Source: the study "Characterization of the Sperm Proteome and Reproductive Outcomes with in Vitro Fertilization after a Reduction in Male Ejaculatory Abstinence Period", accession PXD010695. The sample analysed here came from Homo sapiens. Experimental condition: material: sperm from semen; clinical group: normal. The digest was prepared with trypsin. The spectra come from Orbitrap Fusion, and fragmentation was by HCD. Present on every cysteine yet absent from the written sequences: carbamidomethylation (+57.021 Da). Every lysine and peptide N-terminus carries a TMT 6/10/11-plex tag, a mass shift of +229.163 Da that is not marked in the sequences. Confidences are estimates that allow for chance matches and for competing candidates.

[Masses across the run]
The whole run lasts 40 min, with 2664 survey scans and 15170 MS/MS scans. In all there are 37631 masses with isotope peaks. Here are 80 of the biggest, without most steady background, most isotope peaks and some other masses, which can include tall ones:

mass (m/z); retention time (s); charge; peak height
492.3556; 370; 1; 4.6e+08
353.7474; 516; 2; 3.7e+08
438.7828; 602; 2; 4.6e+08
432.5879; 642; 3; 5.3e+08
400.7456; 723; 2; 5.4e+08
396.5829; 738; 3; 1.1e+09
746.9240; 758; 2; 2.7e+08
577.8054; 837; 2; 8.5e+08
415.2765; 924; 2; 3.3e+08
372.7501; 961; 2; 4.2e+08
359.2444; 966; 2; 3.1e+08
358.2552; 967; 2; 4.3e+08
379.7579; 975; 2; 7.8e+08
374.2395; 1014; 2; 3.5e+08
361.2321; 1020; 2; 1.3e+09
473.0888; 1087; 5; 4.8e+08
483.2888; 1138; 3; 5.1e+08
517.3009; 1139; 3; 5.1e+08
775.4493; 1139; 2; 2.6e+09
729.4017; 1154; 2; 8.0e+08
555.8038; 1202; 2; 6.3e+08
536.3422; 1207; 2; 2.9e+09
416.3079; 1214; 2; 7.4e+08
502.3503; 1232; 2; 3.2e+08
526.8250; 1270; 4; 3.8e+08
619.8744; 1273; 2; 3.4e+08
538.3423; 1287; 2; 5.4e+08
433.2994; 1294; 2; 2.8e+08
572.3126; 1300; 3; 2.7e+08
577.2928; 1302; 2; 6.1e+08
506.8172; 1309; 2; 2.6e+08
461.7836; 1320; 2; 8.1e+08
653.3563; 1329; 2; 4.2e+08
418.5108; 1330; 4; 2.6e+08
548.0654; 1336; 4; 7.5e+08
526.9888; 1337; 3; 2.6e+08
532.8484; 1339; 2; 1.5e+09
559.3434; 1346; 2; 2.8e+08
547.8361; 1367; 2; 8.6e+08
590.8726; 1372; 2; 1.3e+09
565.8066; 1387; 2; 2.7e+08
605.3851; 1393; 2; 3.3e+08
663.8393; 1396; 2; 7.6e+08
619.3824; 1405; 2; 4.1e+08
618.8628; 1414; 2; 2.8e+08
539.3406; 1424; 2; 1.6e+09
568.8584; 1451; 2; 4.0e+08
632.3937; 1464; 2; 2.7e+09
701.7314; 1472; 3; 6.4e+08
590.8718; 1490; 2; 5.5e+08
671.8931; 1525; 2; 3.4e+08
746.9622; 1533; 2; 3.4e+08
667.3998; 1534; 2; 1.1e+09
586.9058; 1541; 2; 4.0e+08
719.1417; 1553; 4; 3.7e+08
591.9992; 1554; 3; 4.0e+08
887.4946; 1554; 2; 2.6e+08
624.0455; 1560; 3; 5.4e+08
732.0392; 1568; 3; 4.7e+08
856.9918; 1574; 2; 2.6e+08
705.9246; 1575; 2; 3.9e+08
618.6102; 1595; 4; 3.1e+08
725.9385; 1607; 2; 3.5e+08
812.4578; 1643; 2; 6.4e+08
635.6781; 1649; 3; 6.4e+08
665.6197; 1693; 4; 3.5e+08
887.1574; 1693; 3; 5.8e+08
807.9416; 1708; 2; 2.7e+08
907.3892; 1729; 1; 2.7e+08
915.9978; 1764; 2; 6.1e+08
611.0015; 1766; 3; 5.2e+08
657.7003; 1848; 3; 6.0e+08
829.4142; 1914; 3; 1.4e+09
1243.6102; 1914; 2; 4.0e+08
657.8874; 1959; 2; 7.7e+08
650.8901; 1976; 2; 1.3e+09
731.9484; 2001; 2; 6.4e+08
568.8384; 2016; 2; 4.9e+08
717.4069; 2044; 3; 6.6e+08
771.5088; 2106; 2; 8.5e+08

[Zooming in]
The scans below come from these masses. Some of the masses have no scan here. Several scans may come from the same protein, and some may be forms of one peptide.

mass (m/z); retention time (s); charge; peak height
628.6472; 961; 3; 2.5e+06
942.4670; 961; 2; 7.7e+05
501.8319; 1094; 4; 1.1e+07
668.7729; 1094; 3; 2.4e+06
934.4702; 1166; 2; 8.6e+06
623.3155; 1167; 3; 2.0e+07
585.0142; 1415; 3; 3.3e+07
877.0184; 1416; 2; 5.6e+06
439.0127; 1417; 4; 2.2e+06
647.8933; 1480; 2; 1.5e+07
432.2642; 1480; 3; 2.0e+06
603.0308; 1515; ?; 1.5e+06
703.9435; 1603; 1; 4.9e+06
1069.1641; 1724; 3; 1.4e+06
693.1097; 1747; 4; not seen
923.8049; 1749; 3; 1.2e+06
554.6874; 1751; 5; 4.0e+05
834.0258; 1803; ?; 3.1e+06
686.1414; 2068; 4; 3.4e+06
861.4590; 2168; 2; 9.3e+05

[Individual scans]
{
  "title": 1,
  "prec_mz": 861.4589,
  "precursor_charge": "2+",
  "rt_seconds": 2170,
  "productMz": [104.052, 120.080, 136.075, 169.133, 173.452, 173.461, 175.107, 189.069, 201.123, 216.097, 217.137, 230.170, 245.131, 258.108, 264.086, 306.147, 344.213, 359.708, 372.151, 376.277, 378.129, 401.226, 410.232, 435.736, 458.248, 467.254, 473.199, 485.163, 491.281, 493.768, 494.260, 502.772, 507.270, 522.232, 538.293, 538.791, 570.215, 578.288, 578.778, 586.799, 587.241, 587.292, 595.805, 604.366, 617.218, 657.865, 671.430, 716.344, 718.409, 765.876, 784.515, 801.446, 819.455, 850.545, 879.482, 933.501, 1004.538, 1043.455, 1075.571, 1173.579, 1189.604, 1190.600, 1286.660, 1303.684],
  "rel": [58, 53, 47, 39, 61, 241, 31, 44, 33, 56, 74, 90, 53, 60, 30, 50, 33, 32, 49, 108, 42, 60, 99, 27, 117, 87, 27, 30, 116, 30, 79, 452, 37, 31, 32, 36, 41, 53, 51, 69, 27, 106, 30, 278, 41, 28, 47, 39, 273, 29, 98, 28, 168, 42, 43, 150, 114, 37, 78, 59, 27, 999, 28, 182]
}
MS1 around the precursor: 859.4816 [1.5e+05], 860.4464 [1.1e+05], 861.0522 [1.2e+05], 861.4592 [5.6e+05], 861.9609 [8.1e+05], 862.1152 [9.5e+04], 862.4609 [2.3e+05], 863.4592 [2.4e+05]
Ion assignments:
| m/z | ion |
|---|---|
| 1190.600 | b9 |
| 604.366 | b3 |
| 718.409 | b4 |
| 1303.684 | b10 |
| 819.455 | b5 |
| 933.501 | b6 |
| 491.281 | b2 |
| 1004.538 | b7 |
| 230.170 | whole tag |
| 1075.571 | b8 |
| 217.137 | internal IM-CO |
| 258.108 | internal AAD |
| 1173.579 | b9-NH3 |
| 104.052 | imm. M |
| 216.097 | internal NT |
| 245.131 | internal IM |
| 120.080 | imm. F |
| 306.147 | y3 |
| 372.151 | internal NAAD |
| 189.069 | internal MG |
| 344.213 | b1 |
| 175.107 | y2 |
| 1286.660 | b10-NH3 |
| 801.446 | b5-H2O |
Best hit: NFINTNAADIIMGV
Confidence: secure, 99%
From: Enkurin (ENKUR, Q8TC29)

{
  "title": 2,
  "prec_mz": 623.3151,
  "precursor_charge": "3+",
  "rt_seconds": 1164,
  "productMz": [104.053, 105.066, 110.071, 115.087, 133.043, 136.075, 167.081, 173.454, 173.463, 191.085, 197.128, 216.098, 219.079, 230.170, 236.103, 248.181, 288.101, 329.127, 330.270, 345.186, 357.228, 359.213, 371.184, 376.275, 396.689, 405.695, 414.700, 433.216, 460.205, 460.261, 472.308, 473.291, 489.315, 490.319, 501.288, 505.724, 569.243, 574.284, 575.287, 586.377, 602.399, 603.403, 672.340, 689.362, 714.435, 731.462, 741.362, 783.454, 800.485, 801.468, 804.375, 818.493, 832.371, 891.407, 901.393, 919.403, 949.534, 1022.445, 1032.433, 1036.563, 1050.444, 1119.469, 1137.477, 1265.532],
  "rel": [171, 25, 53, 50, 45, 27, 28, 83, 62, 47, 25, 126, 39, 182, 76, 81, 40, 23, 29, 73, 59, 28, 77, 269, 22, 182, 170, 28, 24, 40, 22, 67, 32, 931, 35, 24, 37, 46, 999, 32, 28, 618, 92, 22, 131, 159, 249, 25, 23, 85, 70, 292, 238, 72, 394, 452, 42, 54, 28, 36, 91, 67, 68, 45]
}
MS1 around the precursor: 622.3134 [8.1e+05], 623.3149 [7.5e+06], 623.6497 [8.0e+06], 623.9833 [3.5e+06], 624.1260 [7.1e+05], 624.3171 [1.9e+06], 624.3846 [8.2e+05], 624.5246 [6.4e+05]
Ion assignments:
| m/z | ion |
|---|---|
| 575.287 | b3 |
| 490.319 | y2 |
| 603.403 | y3 |
| 919.403 | b6 |
| 901.393 | b6-H2O |
| 818.493 | y5 |
| 376.275 | y1 |
| 832.371 | b5 |
| 230.170 | whole tag |
| 104.053 | imm. M |
| 731.462 | y4 |
| 714.435 | y4-NH3 |
| 216.098 | internal SQ |
| 672.340 | b4 |
| 1050.444 | b7 |
| 801.468 | y5-NH3 |
| 891.407 | a6 |
| 804.375 | a5 |
| 1137.477 | b8 |
| 473.291 | y2-NH3 |
| 1119.469 | b8-H2O |
| 1022.445 | a7 |
| 191.085 | internal SM-CO |
| 133.043 | imm. C(cam) |
| 1265.532 | b9 |
| 949.534 | y6 |
| 460.261 | b2 |
| 219.079 | internal SM |
| 1036.563 | y7 |
| 586.377 | y3-NH3 |
| 1032.433 | b7-H2O |
| 359.213 | b1 |
| 800.485 | y5-H2O |
| 472.308 | y2-H2O |
Best hit: ETDPCSMSQLNK
Confidence: secure, 99%
From: Mucin-6 (MUC6, Q6W4X9)

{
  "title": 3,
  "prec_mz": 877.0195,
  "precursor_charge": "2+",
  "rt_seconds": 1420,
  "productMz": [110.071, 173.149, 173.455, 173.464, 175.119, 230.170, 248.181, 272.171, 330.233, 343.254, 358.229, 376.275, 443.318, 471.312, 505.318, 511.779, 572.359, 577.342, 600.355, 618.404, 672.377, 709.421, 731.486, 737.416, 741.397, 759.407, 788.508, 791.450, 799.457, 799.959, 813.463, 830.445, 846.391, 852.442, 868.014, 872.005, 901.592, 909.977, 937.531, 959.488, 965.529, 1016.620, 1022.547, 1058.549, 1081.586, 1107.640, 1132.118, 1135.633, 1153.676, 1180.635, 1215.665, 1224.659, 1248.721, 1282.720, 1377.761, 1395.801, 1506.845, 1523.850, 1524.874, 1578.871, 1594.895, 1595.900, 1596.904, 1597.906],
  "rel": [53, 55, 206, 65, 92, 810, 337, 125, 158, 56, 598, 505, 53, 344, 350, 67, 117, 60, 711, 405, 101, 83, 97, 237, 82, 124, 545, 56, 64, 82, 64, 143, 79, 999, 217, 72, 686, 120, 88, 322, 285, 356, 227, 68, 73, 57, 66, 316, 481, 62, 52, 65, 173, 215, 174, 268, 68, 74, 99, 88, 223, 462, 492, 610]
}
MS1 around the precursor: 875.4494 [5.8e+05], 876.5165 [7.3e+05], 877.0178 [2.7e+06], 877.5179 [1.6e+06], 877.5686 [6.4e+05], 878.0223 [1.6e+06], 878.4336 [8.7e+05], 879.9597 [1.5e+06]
Ion assignments:
| m/z | ion |
|---|---|
| 852.442 | b5 |
| 230.170 | whole tag |
| 600.355 | b3 |
| 901.592 | y6 |
| 358.229 | b1 |
| 788.508 | y5 |
| 376.275 | y1 |
| 1153.676 | y8 |
| 618.404 | y3 |
| 1016.620 | y7 |
| 505.318 | y2 |
| 471.312 | b2 |
| 1135.633 | b8 |
| 965.529 | b6 |
| 1395.801 | y10 |
| 737.416 | b4 |
| 1022.547 | b7 |
| 868.014 | prec-H2O(2+) |
| 1282.720 | y9 |
| 1377.761 | b10 |
| 1248.721 | b9 |
| 330.233 | a1 |
| 572.359 | a3 |
| 731.486 | y4 |
| 937.531 | a6 |
| 709.421 | a4 |
| 511.779 | b7(2+) |
| 577.342 | y8(2+) |
| 1107.640 | a8 |
| 110.071 | imm. H |
| 443.318 | a2 |
Best hit: QLEHDIGIIEK
Confidence: secure, 99%
From: Enkurin (ENKUR, Q8TC29)

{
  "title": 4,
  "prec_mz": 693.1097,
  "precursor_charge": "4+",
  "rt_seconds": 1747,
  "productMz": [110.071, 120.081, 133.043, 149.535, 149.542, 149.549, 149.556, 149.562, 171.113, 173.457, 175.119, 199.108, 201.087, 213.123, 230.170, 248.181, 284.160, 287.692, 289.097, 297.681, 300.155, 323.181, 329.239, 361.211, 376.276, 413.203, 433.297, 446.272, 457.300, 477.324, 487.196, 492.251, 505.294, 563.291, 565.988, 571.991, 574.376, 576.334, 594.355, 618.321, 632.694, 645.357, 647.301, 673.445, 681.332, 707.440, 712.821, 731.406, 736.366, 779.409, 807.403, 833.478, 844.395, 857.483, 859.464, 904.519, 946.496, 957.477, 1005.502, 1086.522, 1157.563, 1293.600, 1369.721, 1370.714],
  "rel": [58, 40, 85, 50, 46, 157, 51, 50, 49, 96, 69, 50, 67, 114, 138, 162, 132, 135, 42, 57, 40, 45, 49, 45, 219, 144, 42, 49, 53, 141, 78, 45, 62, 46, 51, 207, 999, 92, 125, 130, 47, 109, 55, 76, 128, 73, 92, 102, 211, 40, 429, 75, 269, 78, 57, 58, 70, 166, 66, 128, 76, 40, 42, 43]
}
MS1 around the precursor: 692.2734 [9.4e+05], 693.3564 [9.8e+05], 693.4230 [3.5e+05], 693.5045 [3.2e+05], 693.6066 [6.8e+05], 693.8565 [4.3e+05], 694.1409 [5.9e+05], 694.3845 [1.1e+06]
Ion assignments:
| m/z | ion |
|---|---|
| 574.376 | y3 |
| 807.403 | b6 |
| 376.276 | y1 |
| 736.366 | b5 |
| 477.324 | y2 |
| 230.170 | whole tag |
| 287.692 | y3(2+) |
| 576.334 | b4 |
| 133.043 | imm. C(cam) |
| 487.196 | internal PTCQ |
| 673.445 | y4 |
| 833.478 | y5 |
| 1005.502 | b8 |
| 505.294 | b3 |
| 904.519 | y6 |
| 120.081 | imm. F |
| 1293.600 | b10 |
| 779.409 | a6 |
Best hit: FGAACAPTCQMLATGVACVPTK
Confidence: probable, 90%
From: Mucin-6 (MUC6, Q6W4X9)

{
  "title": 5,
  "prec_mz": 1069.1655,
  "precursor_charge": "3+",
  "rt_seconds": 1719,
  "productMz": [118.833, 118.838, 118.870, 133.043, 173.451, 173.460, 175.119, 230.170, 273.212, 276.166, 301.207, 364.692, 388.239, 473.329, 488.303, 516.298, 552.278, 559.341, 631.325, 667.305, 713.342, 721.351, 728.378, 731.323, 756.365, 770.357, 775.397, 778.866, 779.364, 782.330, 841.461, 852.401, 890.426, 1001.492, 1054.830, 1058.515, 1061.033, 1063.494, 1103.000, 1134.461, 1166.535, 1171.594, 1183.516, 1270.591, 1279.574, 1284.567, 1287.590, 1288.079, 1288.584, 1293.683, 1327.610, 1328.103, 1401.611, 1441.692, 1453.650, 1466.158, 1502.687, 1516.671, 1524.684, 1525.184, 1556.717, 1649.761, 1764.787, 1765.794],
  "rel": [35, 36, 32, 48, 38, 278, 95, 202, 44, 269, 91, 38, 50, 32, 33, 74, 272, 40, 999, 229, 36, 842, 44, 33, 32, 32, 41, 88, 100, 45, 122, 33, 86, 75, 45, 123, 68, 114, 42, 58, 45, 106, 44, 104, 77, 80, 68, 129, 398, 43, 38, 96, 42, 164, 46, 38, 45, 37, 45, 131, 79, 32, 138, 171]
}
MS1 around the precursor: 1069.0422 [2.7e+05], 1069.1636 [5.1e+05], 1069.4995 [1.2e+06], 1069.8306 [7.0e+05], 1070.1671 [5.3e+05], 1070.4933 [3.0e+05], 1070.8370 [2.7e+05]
Ion assignments:
| m/z | ion |
|---|---|
| 631.325 | b4 |
| 721.351 | y10(2+) |
| 552.278 | y4 |
| 276.166 | y2 |
| 667.305 | y5 |
| 230.170 | whole tag |
| 1765.794 | b14+i |
| 1441.692 | y10 |
| 1764.787 | b14 |
| 1288.079 | y20(2+) |
| 1058.515 | b8 |
| 841.461 | b6 |
| 1063.494 | prec-NH3(3+) |
| 1171.594 | b9 |
| 779.364 | y11(2+)+i |
| 1328.103 | b20(2+)+i |
| 175.119 | y1 |
| 301.207 | b1 |
| 778.866 | y11(2+) |
| 1556.717 | y11 |
| 1279.574 | y20-NH3(2+) |
| 1001.492 | b7 |
| 516.298 | b3 |
| 388.239 | b2 |
| 133.043 | imm. C(cam) |
| 1502.687 | b12 |
| 782.330 | y6 |
| 728.378 | b5 |
| 273.212 | a1 |
| 1103.000 | y17(2+) |
| 1327.610 | b20(2+) |
| 852.401 | y12(2+) |
| 488.303 | a3 |
| 770.357 | y11-NH3(2+) |
| 1649.761 | b13 |
Best hit: ASQDPLCGLCGNFN[Deamidated]GNMKDDFETR
Confidence: secure, 99%
From: Mucin-6 (MUC6, Q6W4X9)

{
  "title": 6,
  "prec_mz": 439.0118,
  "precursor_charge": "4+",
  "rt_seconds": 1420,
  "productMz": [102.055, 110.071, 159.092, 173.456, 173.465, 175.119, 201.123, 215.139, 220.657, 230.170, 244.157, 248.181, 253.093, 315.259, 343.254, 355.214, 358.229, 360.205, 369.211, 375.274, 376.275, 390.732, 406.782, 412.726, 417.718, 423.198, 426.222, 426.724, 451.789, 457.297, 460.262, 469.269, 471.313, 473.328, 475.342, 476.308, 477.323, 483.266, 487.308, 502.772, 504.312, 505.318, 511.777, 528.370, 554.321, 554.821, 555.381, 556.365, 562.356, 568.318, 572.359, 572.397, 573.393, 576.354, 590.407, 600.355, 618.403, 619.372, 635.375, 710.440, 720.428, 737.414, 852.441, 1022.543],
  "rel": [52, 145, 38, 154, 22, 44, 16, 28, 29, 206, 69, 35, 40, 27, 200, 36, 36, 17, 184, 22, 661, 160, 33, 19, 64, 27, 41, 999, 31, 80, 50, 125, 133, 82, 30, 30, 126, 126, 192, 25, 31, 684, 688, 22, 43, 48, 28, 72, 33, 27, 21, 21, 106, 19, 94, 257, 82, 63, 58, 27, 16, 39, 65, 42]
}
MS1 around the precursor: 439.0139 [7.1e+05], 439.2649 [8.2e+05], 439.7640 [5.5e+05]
The same neutral mass as scan 3, at another charge and at about the same time. The peaks in common include scan 3's b3, b4, b5, b7, b7(2+), y1, y2 and y3.
Ion assignments:
| m/z | ion |
|---|---|
| 426.724 | b5(2+) |
| 511.777 | b7(2+) |
| 505.318 | y2 |
| 376.275 | y1 |
| 600.355 | b3 |
| 230.170 | whole tag |
| 487.308 | y2-H2O |
| 369.211 | b4(2+) |
| 110.071 | imm. H |
| 471.313 | b2 |
| 483.266 | b6(2+) |
| 618.403 | y3 |
| 244.157 | y2-H2O(2+) |
| 852.441 | b5 |
| 417.718 | b5-H2O(2+) |
| 102.055 | imm. E |
| 1022.543 | b7 |
| 253.093 | internal HD |
| 737.414 | b4 |
| 358.229 | b1 |
| 423.198 | internal HDIG |
| 568.318 | b8(2+) |
| 502.772 | b7-H2O(2+) |
| 572.359 | a3 |
| 360.205 | b4-H2O(2+) |
Best hit: QLEHDIGIIEK
Confidence: secure, 99%
From: Enkurin (ENKUR, Q8TC29)

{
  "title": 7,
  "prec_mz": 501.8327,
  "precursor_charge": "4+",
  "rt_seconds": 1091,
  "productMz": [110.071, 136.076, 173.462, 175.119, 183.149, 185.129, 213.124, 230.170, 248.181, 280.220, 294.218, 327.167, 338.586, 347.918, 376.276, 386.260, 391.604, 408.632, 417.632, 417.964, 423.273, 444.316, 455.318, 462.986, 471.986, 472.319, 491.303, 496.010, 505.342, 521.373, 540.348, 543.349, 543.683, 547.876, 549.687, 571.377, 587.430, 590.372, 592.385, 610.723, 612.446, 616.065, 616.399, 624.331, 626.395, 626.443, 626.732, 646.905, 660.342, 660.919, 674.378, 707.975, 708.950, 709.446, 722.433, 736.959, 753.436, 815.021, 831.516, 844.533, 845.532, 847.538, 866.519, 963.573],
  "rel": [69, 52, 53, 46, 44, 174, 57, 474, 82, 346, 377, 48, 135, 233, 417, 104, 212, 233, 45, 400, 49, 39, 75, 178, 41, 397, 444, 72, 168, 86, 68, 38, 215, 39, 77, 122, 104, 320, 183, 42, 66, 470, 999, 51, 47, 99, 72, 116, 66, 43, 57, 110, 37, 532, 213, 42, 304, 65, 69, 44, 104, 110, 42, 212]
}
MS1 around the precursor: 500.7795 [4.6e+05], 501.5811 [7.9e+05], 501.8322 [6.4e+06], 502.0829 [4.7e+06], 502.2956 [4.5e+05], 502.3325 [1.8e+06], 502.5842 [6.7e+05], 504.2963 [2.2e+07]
Ion assignments:
| m/z | ion |
|---|---|
| 709.446 | y8(2+) |
| 230.170 | whole tag |
| 491.303 | y2 |
| 376.276 | y1 |
| 417.964 | b5(3+) |
| 472.319 | b6(3+) |
| 294.218 | b1(2+) |
| 590.372 | y3 |
| 753.436 | y4 |
| 347.918 | b3(3+) |
| 543.683 | b8(3+) |
| 963.573 | y6 |
| 505.342 | b7(3+) |
| 707.975 | b6(2+) |
| 587.430 | b1 |
| 626.443 | b5(2+) |
| 521.373 | b3(2+) |
| 455.318 | internal PK |
| 815.021 | b8(2+) |
| 136.076 | imm. Y |
| 660.919 | y7(2+) |
| 866.519 | y5 |
Best hit: KPKPIYVDK
Confidence: secure, 99%
From: Enkurin (ENKUR, Q8TC29)

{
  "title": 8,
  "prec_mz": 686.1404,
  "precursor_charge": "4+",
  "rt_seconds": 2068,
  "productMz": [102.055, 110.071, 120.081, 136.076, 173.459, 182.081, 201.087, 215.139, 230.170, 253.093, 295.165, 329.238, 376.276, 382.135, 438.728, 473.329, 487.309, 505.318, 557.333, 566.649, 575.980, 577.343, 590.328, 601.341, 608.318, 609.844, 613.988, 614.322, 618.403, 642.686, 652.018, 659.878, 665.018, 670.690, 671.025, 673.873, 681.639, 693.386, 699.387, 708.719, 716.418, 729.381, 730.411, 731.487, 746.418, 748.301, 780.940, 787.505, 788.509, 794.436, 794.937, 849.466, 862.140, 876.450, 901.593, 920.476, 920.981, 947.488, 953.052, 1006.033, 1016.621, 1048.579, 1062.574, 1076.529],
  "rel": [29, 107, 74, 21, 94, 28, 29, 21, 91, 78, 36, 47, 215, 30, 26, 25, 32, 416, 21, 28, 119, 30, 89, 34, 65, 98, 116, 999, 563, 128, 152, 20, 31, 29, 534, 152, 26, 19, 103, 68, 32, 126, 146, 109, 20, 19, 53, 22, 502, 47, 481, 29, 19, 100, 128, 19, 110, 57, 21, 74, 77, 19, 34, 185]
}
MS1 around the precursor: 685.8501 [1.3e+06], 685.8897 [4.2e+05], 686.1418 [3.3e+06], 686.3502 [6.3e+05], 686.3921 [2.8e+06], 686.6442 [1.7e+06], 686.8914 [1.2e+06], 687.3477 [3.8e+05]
Relative to scan 3, the neutral mass is about 988.51 Da heavier. Shared peaks include scan 3's y1, y2, y3, y4, y5, y6, y7 and y8(2+). Shifted by that mass, divided by the ion's charge: that scan's b7(2+) to 1006.033 (b13(2+) here).
Ion assignments:
| m/z | ion |
|---|---|
| 614.322 | b11(3+) |
| 618.403 | y3 |
| 671.025 | b13(3+) |
| 788.509 | y5 |
| 794.937 | b9(2+) |
| 505.318 | y2 |
| 376.276 | y1 |
| 673.873 | b7(2+) |
| 652.018 | b12(3+) |
| 730.411 | b8(2+) |
| 901.593 | y6 |
| 575.980 | b10(3+) |
| 920.981 | b11(2+) |
| 731.487 | y4 |
| 110.071 | imm. H |
| 609.844 | b6(2+) |
| 230.170 | whole tag |
| 253.093 | internal HD |
| 1016.621 | y7 |
| 1006.033 | b13(2+) |
| 708.719 | b14(3+) |
| 601.341 | b3 |
| 1062.574 | b14(2+) |
| 487.309 | y2-H2O |
| 382.135 | internal EHD |
| 577.343 | y8(2+) |
| 102.055 | imm. E |
| 681.639 | prec-H2O(4+) |
| 746.418 | b15(3+) |
Best hit: LEEEMKQLEHDIGIIEK
Confidence: secure, 99%
From: Enkurin (ENKUR, Q8TC29)

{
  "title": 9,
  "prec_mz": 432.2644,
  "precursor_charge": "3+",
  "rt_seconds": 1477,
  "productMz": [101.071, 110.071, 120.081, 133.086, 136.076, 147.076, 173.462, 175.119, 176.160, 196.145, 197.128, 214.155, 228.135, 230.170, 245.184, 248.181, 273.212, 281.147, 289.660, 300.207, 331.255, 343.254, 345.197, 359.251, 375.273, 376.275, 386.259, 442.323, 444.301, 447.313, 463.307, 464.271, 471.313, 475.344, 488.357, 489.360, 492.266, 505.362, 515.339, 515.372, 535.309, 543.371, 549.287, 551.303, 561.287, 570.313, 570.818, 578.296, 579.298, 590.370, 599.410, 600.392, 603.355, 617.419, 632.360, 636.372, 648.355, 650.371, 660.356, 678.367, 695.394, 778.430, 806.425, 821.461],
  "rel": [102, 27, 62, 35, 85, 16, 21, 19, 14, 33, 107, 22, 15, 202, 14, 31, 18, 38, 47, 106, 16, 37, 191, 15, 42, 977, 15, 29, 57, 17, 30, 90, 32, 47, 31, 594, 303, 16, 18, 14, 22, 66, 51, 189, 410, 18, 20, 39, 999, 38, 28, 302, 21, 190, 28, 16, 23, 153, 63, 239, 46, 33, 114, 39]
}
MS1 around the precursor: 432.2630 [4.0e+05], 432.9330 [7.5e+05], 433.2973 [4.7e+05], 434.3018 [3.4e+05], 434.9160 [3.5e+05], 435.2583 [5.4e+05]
Ion assignments:
| m/z | ion |
|---|---|
| 579.298 | b3 |
| 376.275 | y1 |
| 489.360 | y2 |
| 561.287 | b3-H2O |
| 492.266 | b2 |
| 600.392 | y3-NH3 |
| 678.367 | b4 |
| 230.170 | whole tag |
| 345.197 | b1 |
| 617.419 | y3 |
| 551.303 | a3 |
| 650.371 | a4 |
| 806.425 | b5 |
| 101.071 | imm. Q |
| 464.271 | a2 |
| 660.356 | b4-H2O |
| 120.081 | imm. F |
| 778.430 | a5 |
| 599.410 | y3-H2O |
| 228.135 | internal VQ |
| 359.251 | y1-NH3 |
| 245.184 | y2(2+) |
Best hit: DFSVQIK
Confidence: probable, 95%
From: Vigilin (HDLBP, Q00341)

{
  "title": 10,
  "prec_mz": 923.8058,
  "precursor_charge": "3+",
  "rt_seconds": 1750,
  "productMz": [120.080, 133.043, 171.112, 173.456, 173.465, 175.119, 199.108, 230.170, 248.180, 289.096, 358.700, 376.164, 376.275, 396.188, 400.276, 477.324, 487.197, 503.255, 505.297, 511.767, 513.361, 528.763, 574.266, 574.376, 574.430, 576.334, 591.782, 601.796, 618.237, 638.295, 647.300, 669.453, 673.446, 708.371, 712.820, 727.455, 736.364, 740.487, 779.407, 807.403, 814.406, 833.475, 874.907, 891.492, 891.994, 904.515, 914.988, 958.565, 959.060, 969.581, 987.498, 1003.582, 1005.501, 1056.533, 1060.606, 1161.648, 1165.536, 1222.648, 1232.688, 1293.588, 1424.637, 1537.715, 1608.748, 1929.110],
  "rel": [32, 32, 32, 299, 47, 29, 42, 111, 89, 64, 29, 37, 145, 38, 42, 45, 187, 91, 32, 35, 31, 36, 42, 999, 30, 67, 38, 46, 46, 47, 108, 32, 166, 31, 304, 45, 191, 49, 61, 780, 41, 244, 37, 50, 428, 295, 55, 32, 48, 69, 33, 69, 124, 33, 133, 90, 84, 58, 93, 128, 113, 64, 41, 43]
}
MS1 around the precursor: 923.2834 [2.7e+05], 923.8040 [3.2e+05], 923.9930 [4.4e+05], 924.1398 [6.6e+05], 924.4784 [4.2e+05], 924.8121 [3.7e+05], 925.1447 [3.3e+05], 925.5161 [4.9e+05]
Same neutral mass as scan 4, at another charge and at about the same time. The peaks in common include that scan's b8, b10, y1, y2, y3, y4, y5 and y6.
Ion assignments:
| m/z | ion |
|---|---|
| 574.376 | y3 |
| 807.403 | b6 |
| 904.515 | y6 |
| 833.475 | y5 |
| 736.364 | b5 |
| 487.197 | internal PTCQ |
| 673.446 | y4 |
| 376.275 | y1 |
| 1060.606 | y8 |
| 1293.588 | b10 |
| 1005.501 | b8 |
| 1424.637 | b11 |
| 230.170 | whole tag |
| 1232.688 | y10 |
| 1161.648 | y9 |
| 1165.536 | b9 |
| 1003.582 | y7 |
| 576.334 | b4 |
| 289.096 | internal CQ |
| 1537.715 | b12 |
| 779.407 | a6 |
| 618.237 | internal PTCQM |
| 477.324 | y2 |
| 199.108 | internal PT |
| 1608.748 | b13 |
| 987.498 | b8-H2O |
| 171.112 | internal VA |
| 120.080 | imm. F |
| 133.043 | imm. C(cam) |
| 505.297 | b3 |
| 708.371 | a5 |
Best hit: FGAACAPTCQMLATGVACVPTK
Confidence: secure, 99%
From: Mucin-6 (MUC6, Q6W4X9)

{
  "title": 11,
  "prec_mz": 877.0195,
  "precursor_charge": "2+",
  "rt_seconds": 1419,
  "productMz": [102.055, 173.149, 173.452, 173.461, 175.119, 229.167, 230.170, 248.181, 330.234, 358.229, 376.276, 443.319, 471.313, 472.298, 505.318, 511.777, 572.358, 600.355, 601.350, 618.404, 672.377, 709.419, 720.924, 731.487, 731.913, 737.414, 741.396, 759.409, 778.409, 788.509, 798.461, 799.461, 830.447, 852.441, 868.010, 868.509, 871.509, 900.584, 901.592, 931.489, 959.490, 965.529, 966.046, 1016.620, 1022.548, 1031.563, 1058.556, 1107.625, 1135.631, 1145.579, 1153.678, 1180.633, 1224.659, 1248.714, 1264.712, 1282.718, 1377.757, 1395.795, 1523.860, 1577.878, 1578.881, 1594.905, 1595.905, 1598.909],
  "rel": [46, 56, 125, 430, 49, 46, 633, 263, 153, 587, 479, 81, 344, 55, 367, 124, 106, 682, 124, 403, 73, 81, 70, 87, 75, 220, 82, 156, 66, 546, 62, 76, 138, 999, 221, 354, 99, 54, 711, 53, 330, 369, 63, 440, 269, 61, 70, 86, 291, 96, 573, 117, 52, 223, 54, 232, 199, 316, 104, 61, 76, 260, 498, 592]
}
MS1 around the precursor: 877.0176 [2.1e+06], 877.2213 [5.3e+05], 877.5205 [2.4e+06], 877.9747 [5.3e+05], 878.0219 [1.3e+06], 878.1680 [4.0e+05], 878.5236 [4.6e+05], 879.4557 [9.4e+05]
The same precursor as scan 3 and at about the same time. Recurring here: scan 3's y3, y4, y5, y6, y7, y8, y9 and y10.
Ion assignments:
| m/z | ion |
|---|---|
| 852.441 | b5 |
| 901.592 | y6 |
| 600.355 | b3 |
| 230.170 | whole tag |
| 358.229 | b1 |
| 1153.678 | y8 |
| 788.509 | y5 |
| 376.276 | y1 |
| 1016.620 | y7 |
| 618.404 | y3 |
| 965.529 | b6 |
| 505.318 | y2 |
| 868.509 | prec-NH3(2+) |
| 471.313 | b2 |
| 1395.795 | y10 |
| 1135.631 | b8 |
| 1022.548 | b7 |
| 1282.718 | y9 |
| 1248.714 | b9 |
| 868.010 | prec-H2O(2+) |
| 737.414 | b4 |
| 1377.757 | b10 |
| 330.234 | a1 |
| 511.777 | b7(2+) |
| 572.358 | a3 |
| 731.487 | y4 |
| 443.319 | a2 |
| 709.419 | a4 |
| 1264.712 | y9-H2O |
| 102.055 | imm. E |
Best hit: QLEHDIGIIEK
Confidence: secure, 99%
From: Enkurin (ENKUR, Q8TC29)

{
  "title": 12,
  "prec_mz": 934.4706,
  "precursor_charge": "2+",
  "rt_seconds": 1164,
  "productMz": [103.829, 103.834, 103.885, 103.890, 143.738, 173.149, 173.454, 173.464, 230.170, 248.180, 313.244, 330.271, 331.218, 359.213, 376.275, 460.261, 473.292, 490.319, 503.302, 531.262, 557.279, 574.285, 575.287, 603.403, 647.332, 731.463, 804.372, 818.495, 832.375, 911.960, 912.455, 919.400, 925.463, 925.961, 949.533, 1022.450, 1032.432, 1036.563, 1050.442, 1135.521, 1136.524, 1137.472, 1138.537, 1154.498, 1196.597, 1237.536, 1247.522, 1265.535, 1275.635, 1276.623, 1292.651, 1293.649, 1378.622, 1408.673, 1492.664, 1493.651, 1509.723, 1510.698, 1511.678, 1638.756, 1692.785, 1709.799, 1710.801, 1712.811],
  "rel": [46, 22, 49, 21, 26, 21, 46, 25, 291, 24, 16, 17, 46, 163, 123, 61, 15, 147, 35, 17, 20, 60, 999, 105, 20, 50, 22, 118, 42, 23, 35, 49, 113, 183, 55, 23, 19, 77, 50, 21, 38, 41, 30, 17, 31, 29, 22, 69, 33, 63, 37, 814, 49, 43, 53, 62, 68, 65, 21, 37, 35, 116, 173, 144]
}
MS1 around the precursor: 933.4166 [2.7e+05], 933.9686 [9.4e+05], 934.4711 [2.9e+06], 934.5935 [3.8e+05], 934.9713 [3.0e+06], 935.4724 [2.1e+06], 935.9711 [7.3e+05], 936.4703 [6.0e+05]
Same neutral mass as scan 2, at another charge and at about the same time. Shared peaks include scan 2's b9, y1, y2, y3, y4, y5, y6 and y7.
Ion assignments:
| m/z | ion |
|---|---|
| 575.287 | b3 |
| 1293.649 | y9 |
| 230.170 | whole tag |
| 925.961 | prec-NH3(2+) |
| 359.213 | b1 |
| 490.319 | y2 |
| 376.275 | y1 |
| 818.495 | y5 |
| 925.463 | prec-H2O(2+) |
| 603.403 | y3 |
| 1036.563 | y7 |
| 1265.535 | b9 |
| 1509.723 | y11 |
| 1276.623 | y9-NH3 |
| 460.261 | b2 |
| 949.533 | y6 |
| 1492.664 | b11 |
| 731.463 | y4 |
| 1050.442 | b7 |
| 919.400 | b6 |
| 1378.622 | b10 |
| 331.218 | a1 |
| 1408.673 | y10 |
| 832.375 | b5 |
| 1137.472 | b8 |
| 1275.635 | y9-H2O |
| 1196.597 | y8 |
| 1237.536 | a9 |
| 1022.450 | a7 |
| 1247.522 | b9-H2O |
| 804.372 | a5 |
| 647.332 | y9(2+) |
| 557.279 | b3-H2O |
| 1032.432 | b7-H2O |
| 473.292 | y2-NH3 |
Best hit: ETDPCSMSQLNK
Confidence: secure, 99%
From: Mucin-6 (MUC6, Q6W4X9)

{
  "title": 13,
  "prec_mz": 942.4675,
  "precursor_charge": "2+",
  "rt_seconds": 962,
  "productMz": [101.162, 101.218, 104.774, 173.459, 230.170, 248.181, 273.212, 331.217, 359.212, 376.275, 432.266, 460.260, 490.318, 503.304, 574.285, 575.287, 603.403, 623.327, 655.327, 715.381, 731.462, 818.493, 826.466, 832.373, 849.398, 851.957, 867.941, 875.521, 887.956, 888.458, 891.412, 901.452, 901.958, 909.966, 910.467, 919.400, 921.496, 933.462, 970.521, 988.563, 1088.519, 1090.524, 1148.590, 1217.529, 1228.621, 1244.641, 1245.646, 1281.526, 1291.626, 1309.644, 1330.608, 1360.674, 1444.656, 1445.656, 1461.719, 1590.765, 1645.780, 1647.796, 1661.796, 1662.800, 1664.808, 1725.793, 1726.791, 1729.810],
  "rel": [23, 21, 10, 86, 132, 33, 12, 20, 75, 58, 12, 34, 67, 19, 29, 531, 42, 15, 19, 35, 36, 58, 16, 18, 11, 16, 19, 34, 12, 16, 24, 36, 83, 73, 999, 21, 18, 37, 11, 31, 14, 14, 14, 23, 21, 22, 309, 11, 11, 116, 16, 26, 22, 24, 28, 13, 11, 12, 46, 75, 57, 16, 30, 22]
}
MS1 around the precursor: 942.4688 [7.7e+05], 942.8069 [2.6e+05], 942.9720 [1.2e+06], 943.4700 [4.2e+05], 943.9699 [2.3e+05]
Against scan 12, the neutral mass is about 15.99 Da heavier. Recurring here: scan 12's b3, b5, b6, y1, y2, y3, y4 and y5. Moved by the same mass, divided by the ion's charge: scan 12's b9 to 1281.526, y9 to 1309.644, y9(2+) to 655.327.
Ion assignments:
| m/z | ion |
|---|---|
| 910.467 | prec-CH4SO(2+) |
| 575.287 | b3 |
| 1245.646 | y9-CH4SO |
| 230.170 | whole tag |
| 1309.644 | y9 |
| 359.212 | b1 |
| 490.318 | y2 |
| 376.275 | y1 |
| 818.493 | y5 |
| 603.403 | y3 |
| 933.462 | prec-H2O(2+) |
| 731.462 | y4 |
| 460.260 | b2 |
| 988.563 | y7-CH4SO |
| 1461.719 | y11-CH4SO |
| 1360.674 | y10-CH4SO |
| 891.412 | a6 |
| 1445.656 | b11-CH4SO+i |
| 1217.529 | b9-CH4SO |
| 1444.656 | b11-CH4SO |
| 919.400 | b6 |
| 331.217 | a1 |
| 655.327 | y9(2+) |
| 832.373 | b5 |
| 1330.608 | b10-CH4SO |
| 623.327 | y9-CH4SO(2+) |
| 1148.590 | y8-CH4SO |
| 432.266 | a2 |
| 1281.526 | b9 |
| 1291.626 | y9-H2O |
Best hit: ETDPCSM[Oxidation]SQLNK
Confidence: secure, 99%
From: Mucin-6 (MUC6, Q6W4X9)

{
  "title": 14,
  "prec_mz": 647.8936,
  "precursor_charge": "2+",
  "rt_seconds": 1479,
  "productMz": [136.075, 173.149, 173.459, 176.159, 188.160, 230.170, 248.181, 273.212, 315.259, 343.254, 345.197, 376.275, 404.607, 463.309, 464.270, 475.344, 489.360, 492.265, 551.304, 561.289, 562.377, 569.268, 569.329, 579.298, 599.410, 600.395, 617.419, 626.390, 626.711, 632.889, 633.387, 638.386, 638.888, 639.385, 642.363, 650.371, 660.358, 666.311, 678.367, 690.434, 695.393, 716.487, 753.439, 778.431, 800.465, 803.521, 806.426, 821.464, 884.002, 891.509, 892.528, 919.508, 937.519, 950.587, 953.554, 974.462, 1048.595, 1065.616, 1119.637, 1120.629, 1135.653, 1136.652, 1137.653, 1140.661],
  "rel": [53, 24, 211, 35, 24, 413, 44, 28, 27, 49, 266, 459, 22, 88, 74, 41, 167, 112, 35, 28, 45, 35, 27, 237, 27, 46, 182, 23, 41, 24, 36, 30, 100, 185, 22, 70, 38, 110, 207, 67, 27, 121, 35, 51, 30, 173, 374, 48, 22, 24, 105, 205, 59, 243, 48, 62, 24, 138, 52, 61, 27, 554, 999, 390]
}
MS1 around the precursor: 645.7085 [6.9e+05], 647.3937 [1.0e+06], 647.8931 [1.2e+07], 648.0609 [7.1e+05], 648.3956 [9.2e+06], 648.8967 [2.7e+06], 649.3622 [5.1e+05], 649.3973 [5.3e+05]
Same neutral mass as scan 9, at another charge and at about the same time. Recurring here: scan 9's b1, b2, b3, b4, b5, y1, y2 and y3.
Ion assignments:
| m/z | ion |
|---|---|
| 376.275 | y1 |
| 230.170 | whole tag |
| 806.426 | b5 |
| 345.197 | b1 |
| 950.587 | y6 |
| 579.298 | b3 |
| 678.367 | b4 |
| 919.508 | b6 |
| 639.385 | prec-NH3(2+) |
| 617.419 | y3 |
| 803.521 | y5 |
| 489.360 | y2 |
| 716.487 | y4 |
| 492.265 | b2 |
| 638.888 | prec-H2O(2+) |
| 464.270 | a2 |
| 650.371 | a4 |
| 778.431 | a5 |
| 600.395 | y3-NH3 |
| 660.358 | b4-H2O |
| 551.304 | a3 |
| 561.289 | b3-H2O |
| 599.410 | y3-H2O |
| 891.509 | a6 |
Best hit: DFSVQIK
Confidence: secure, 99%
From: Vigilin (HDLBP, Q00341)

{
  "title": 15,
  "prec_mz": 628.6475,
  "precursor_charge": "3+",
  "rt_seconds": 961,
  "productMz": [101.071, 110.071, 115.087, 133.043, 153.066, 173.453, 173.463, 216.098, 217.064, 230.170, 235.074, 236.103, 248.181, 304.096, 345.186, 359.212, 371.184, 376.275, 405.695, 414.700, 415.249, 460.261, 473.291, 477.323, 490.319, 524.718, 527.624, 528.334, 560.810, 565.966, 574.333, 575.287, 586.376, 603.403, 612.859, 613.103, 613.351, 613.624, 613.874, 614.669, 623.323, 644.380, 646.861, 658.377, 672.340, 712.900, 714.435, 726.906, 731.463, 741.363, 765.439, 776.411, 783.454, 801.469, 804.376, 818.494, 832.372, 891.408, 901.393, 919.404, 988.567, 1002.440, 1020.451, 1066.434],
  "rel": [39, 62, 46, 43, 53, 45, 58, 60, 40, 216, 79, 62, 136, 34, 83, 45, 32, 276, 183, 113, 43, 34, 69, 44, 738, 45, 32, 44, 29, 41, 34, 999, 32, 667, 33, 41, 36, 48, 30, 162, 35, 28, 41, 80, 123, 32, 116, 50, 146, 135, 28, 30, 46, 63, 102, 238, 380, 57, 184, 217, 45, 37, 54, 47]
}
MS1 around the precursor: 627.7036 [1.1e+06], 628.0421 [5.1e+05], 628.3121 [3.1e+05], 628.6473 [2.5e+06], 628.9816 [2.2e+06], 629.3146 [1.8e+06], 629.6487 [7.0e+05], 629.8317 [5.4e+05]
The same neutral mass as scan 13, at another charge and at about the same time. Shared peaks include that scan's b3, b5, b6, y1, y2, y3, y4 and y5.
Ion assignments:
| m/z | ion |
|---|---|
| 575.287 | b3 |
| 490.319 | y2 |
| 603.403 | y3 |
| 832.372 | b5 |
| 376.275 | y1 |
| 818.494 | y5 |
| 919.404 | b6 |
| 230.170 | whole tag |
| 901.393 | b6-H2O |
| 731.463 | y4 |
| 672.340 | b4 |
| 714.435 | y4-NH3 |
| 804.376 | a5 |
| 235.074 | internal SM[Oxidation] |
| 473.291 | y2-NH3 |
| 801.469 | y5-NH3 |
| 216.098 | internal SQ |
| 891.408 | a6 |
| 1066.434 | b7 |
| 359.212 | b1 |
| 988.567 | y7-CH4SO |
| 133.043 | imm. C(cam) |
| 217.064 | internal SM[Oxidation]-H2O |
| 101.071 | imm. Q |
| 1002.440 | b7-CH4SO |
| 460.261 | b2 |
| 586.376 | y3-NH3 |
Best hit: ETDPCSM[Oxidation]SQLNK
Confidence: secure, 99%
From: Mucin-6 (MUC6, Q6W4X9)

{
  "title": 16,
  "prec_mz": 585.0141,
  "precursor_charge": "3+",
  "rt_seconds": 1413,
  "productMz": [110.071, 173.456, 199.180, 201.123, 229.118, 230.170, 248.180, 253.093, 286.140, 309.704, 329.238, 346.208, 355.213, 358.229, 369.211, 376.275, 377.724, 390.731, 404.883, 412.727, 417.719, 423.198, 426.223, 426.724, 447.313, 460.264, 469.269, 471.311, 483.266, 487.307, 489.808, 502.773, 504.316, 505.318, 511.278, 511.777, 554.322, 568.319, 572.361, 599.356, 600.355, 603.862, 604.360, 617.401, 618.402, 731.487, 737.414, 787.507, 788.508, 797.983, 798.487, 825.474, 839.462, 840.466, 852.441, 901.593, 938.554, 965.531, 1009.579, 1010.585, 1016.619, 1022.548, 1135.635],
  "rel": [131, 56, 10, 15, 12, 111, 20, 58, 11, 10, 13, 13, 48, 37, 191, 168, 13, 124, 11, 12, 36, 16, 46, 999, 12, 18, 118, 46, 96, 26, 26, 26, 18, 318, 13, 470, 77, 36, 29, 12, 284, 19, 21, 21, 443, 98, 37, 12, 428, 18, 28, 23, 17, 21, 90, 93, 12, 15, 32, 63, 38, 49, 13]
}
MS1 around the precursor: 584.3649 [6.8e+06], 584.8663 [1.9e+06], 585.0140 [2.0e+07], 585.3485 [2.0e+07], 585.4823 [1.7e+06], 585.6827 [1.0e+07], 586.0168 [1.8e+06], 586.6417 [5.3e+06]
Same neutral mass as scan 6, at another charge and at about the same time. The peaks in common include that scan's b5(2+), b6(2+), b7, b7(2+), b8(2+), y1, y2 and y3.
Ion assignments:
| m/z | ion |
|---|---|
| 426.724 | b5(2+) |
| 511.777 | b7(2+) |
| 618.402 | y3 |
| 788.508 | y5 |
| 505.318 | y2 |
| 600.355 | b3 |
| 369.211 | b4(2+) |
| 376.275 | y1 |
| 110.071 | imm. H |
| 230.170 | whole tag |
| 731.487 | y4 |
| 483.266 | b6(2+) |
| 901.593 | y6 |
| 852.441 | b5 |
| 253.093 | internal HD |
| 1022.548 | b7 |
| 471.311 | b2 |
| 1016.619 | y7 |
| 737.414 | b4 |
| 358.229 | b1 |
| 417.719 | b5-H2O(2+) |
| 568.319 | b8(2+) |
| 572.361 | a3 |
| 487.307 | y2-H2O |
| 502.773 | b7-H2O(2+) |
| 423.198 | internal HDIG |
| 965.531 | b6 |
| 201.123 | internal DI-CO |
| 1135.635 | b8 |
| 229.118 | internal DI |
| 286.140 | internal DIG |
| 309.704 | y3(2+) |
Best hit: QLEHDIGIIEK
Confidence: secure, 99%
From: Enkurin (ENKUR, Q8TC29)

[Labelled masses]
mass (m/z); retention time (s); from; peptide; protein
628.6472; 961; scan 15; ETDPCSM[Oxidation]SQLNK; MUC6
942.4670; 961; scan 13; ETDPCSM[Oxidation]SQLNK; MUC6
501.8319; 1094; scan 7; KPKPIYVDK; ENKUR
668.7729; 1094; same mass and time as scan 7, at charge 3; KPKPIYVDK; ENKUR
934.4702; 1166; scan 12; ETDPCSMSQLNK; MUC6
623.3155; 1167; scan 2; ETDPCSMSQLNK; MUC6
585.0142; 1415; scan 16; QLEHDIGIIEK; ENKUR
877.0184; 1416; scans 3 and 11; QLEHDIGIIEK; ENKUR
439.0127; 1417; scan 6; QLEHDIGIIEK; ENKUR
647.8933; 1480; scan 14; DFSVQIK; HDLBP
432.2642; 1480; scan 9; DFSVQIK; HDLBP
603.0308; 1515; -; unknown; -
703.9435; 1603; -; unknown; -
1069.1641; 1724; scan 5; ASQDPLCGLCGNFN[Deamidated]GNMKDDFETR; MUC6
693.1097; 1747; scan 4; FGAACAPTCQMLATGVACVPTK; MUC6
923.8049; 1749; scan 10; FGAACAPTCQMLATGVACVPTK; MUC6
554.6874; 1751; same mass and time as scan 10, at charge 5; FGAACAPTCQMLATGVACVPTK; MUC6
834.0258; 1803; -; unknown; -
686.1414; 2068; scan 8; LEEEMKQLEHDIGIIEK; ENKUR
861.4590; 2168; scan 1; NFINTNAADIIMGV; ENKUR

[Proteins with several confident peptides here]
- Scans 1, 3, 6, 7, 8, 11 and 16: 4 peptides of Enkurin (ENKUR, Q8TC29). These scans cover residues 104-117, 120-128 and 230-246 of its 256 residues.
- Scans 2, 4, 5, 10, 12, 13 and 15: 3 peptides of Mucin-6 (MUC6, Q6W4X9). These scans cover residues 574-585, 781-802 and 993-1016 of its 2439 residues.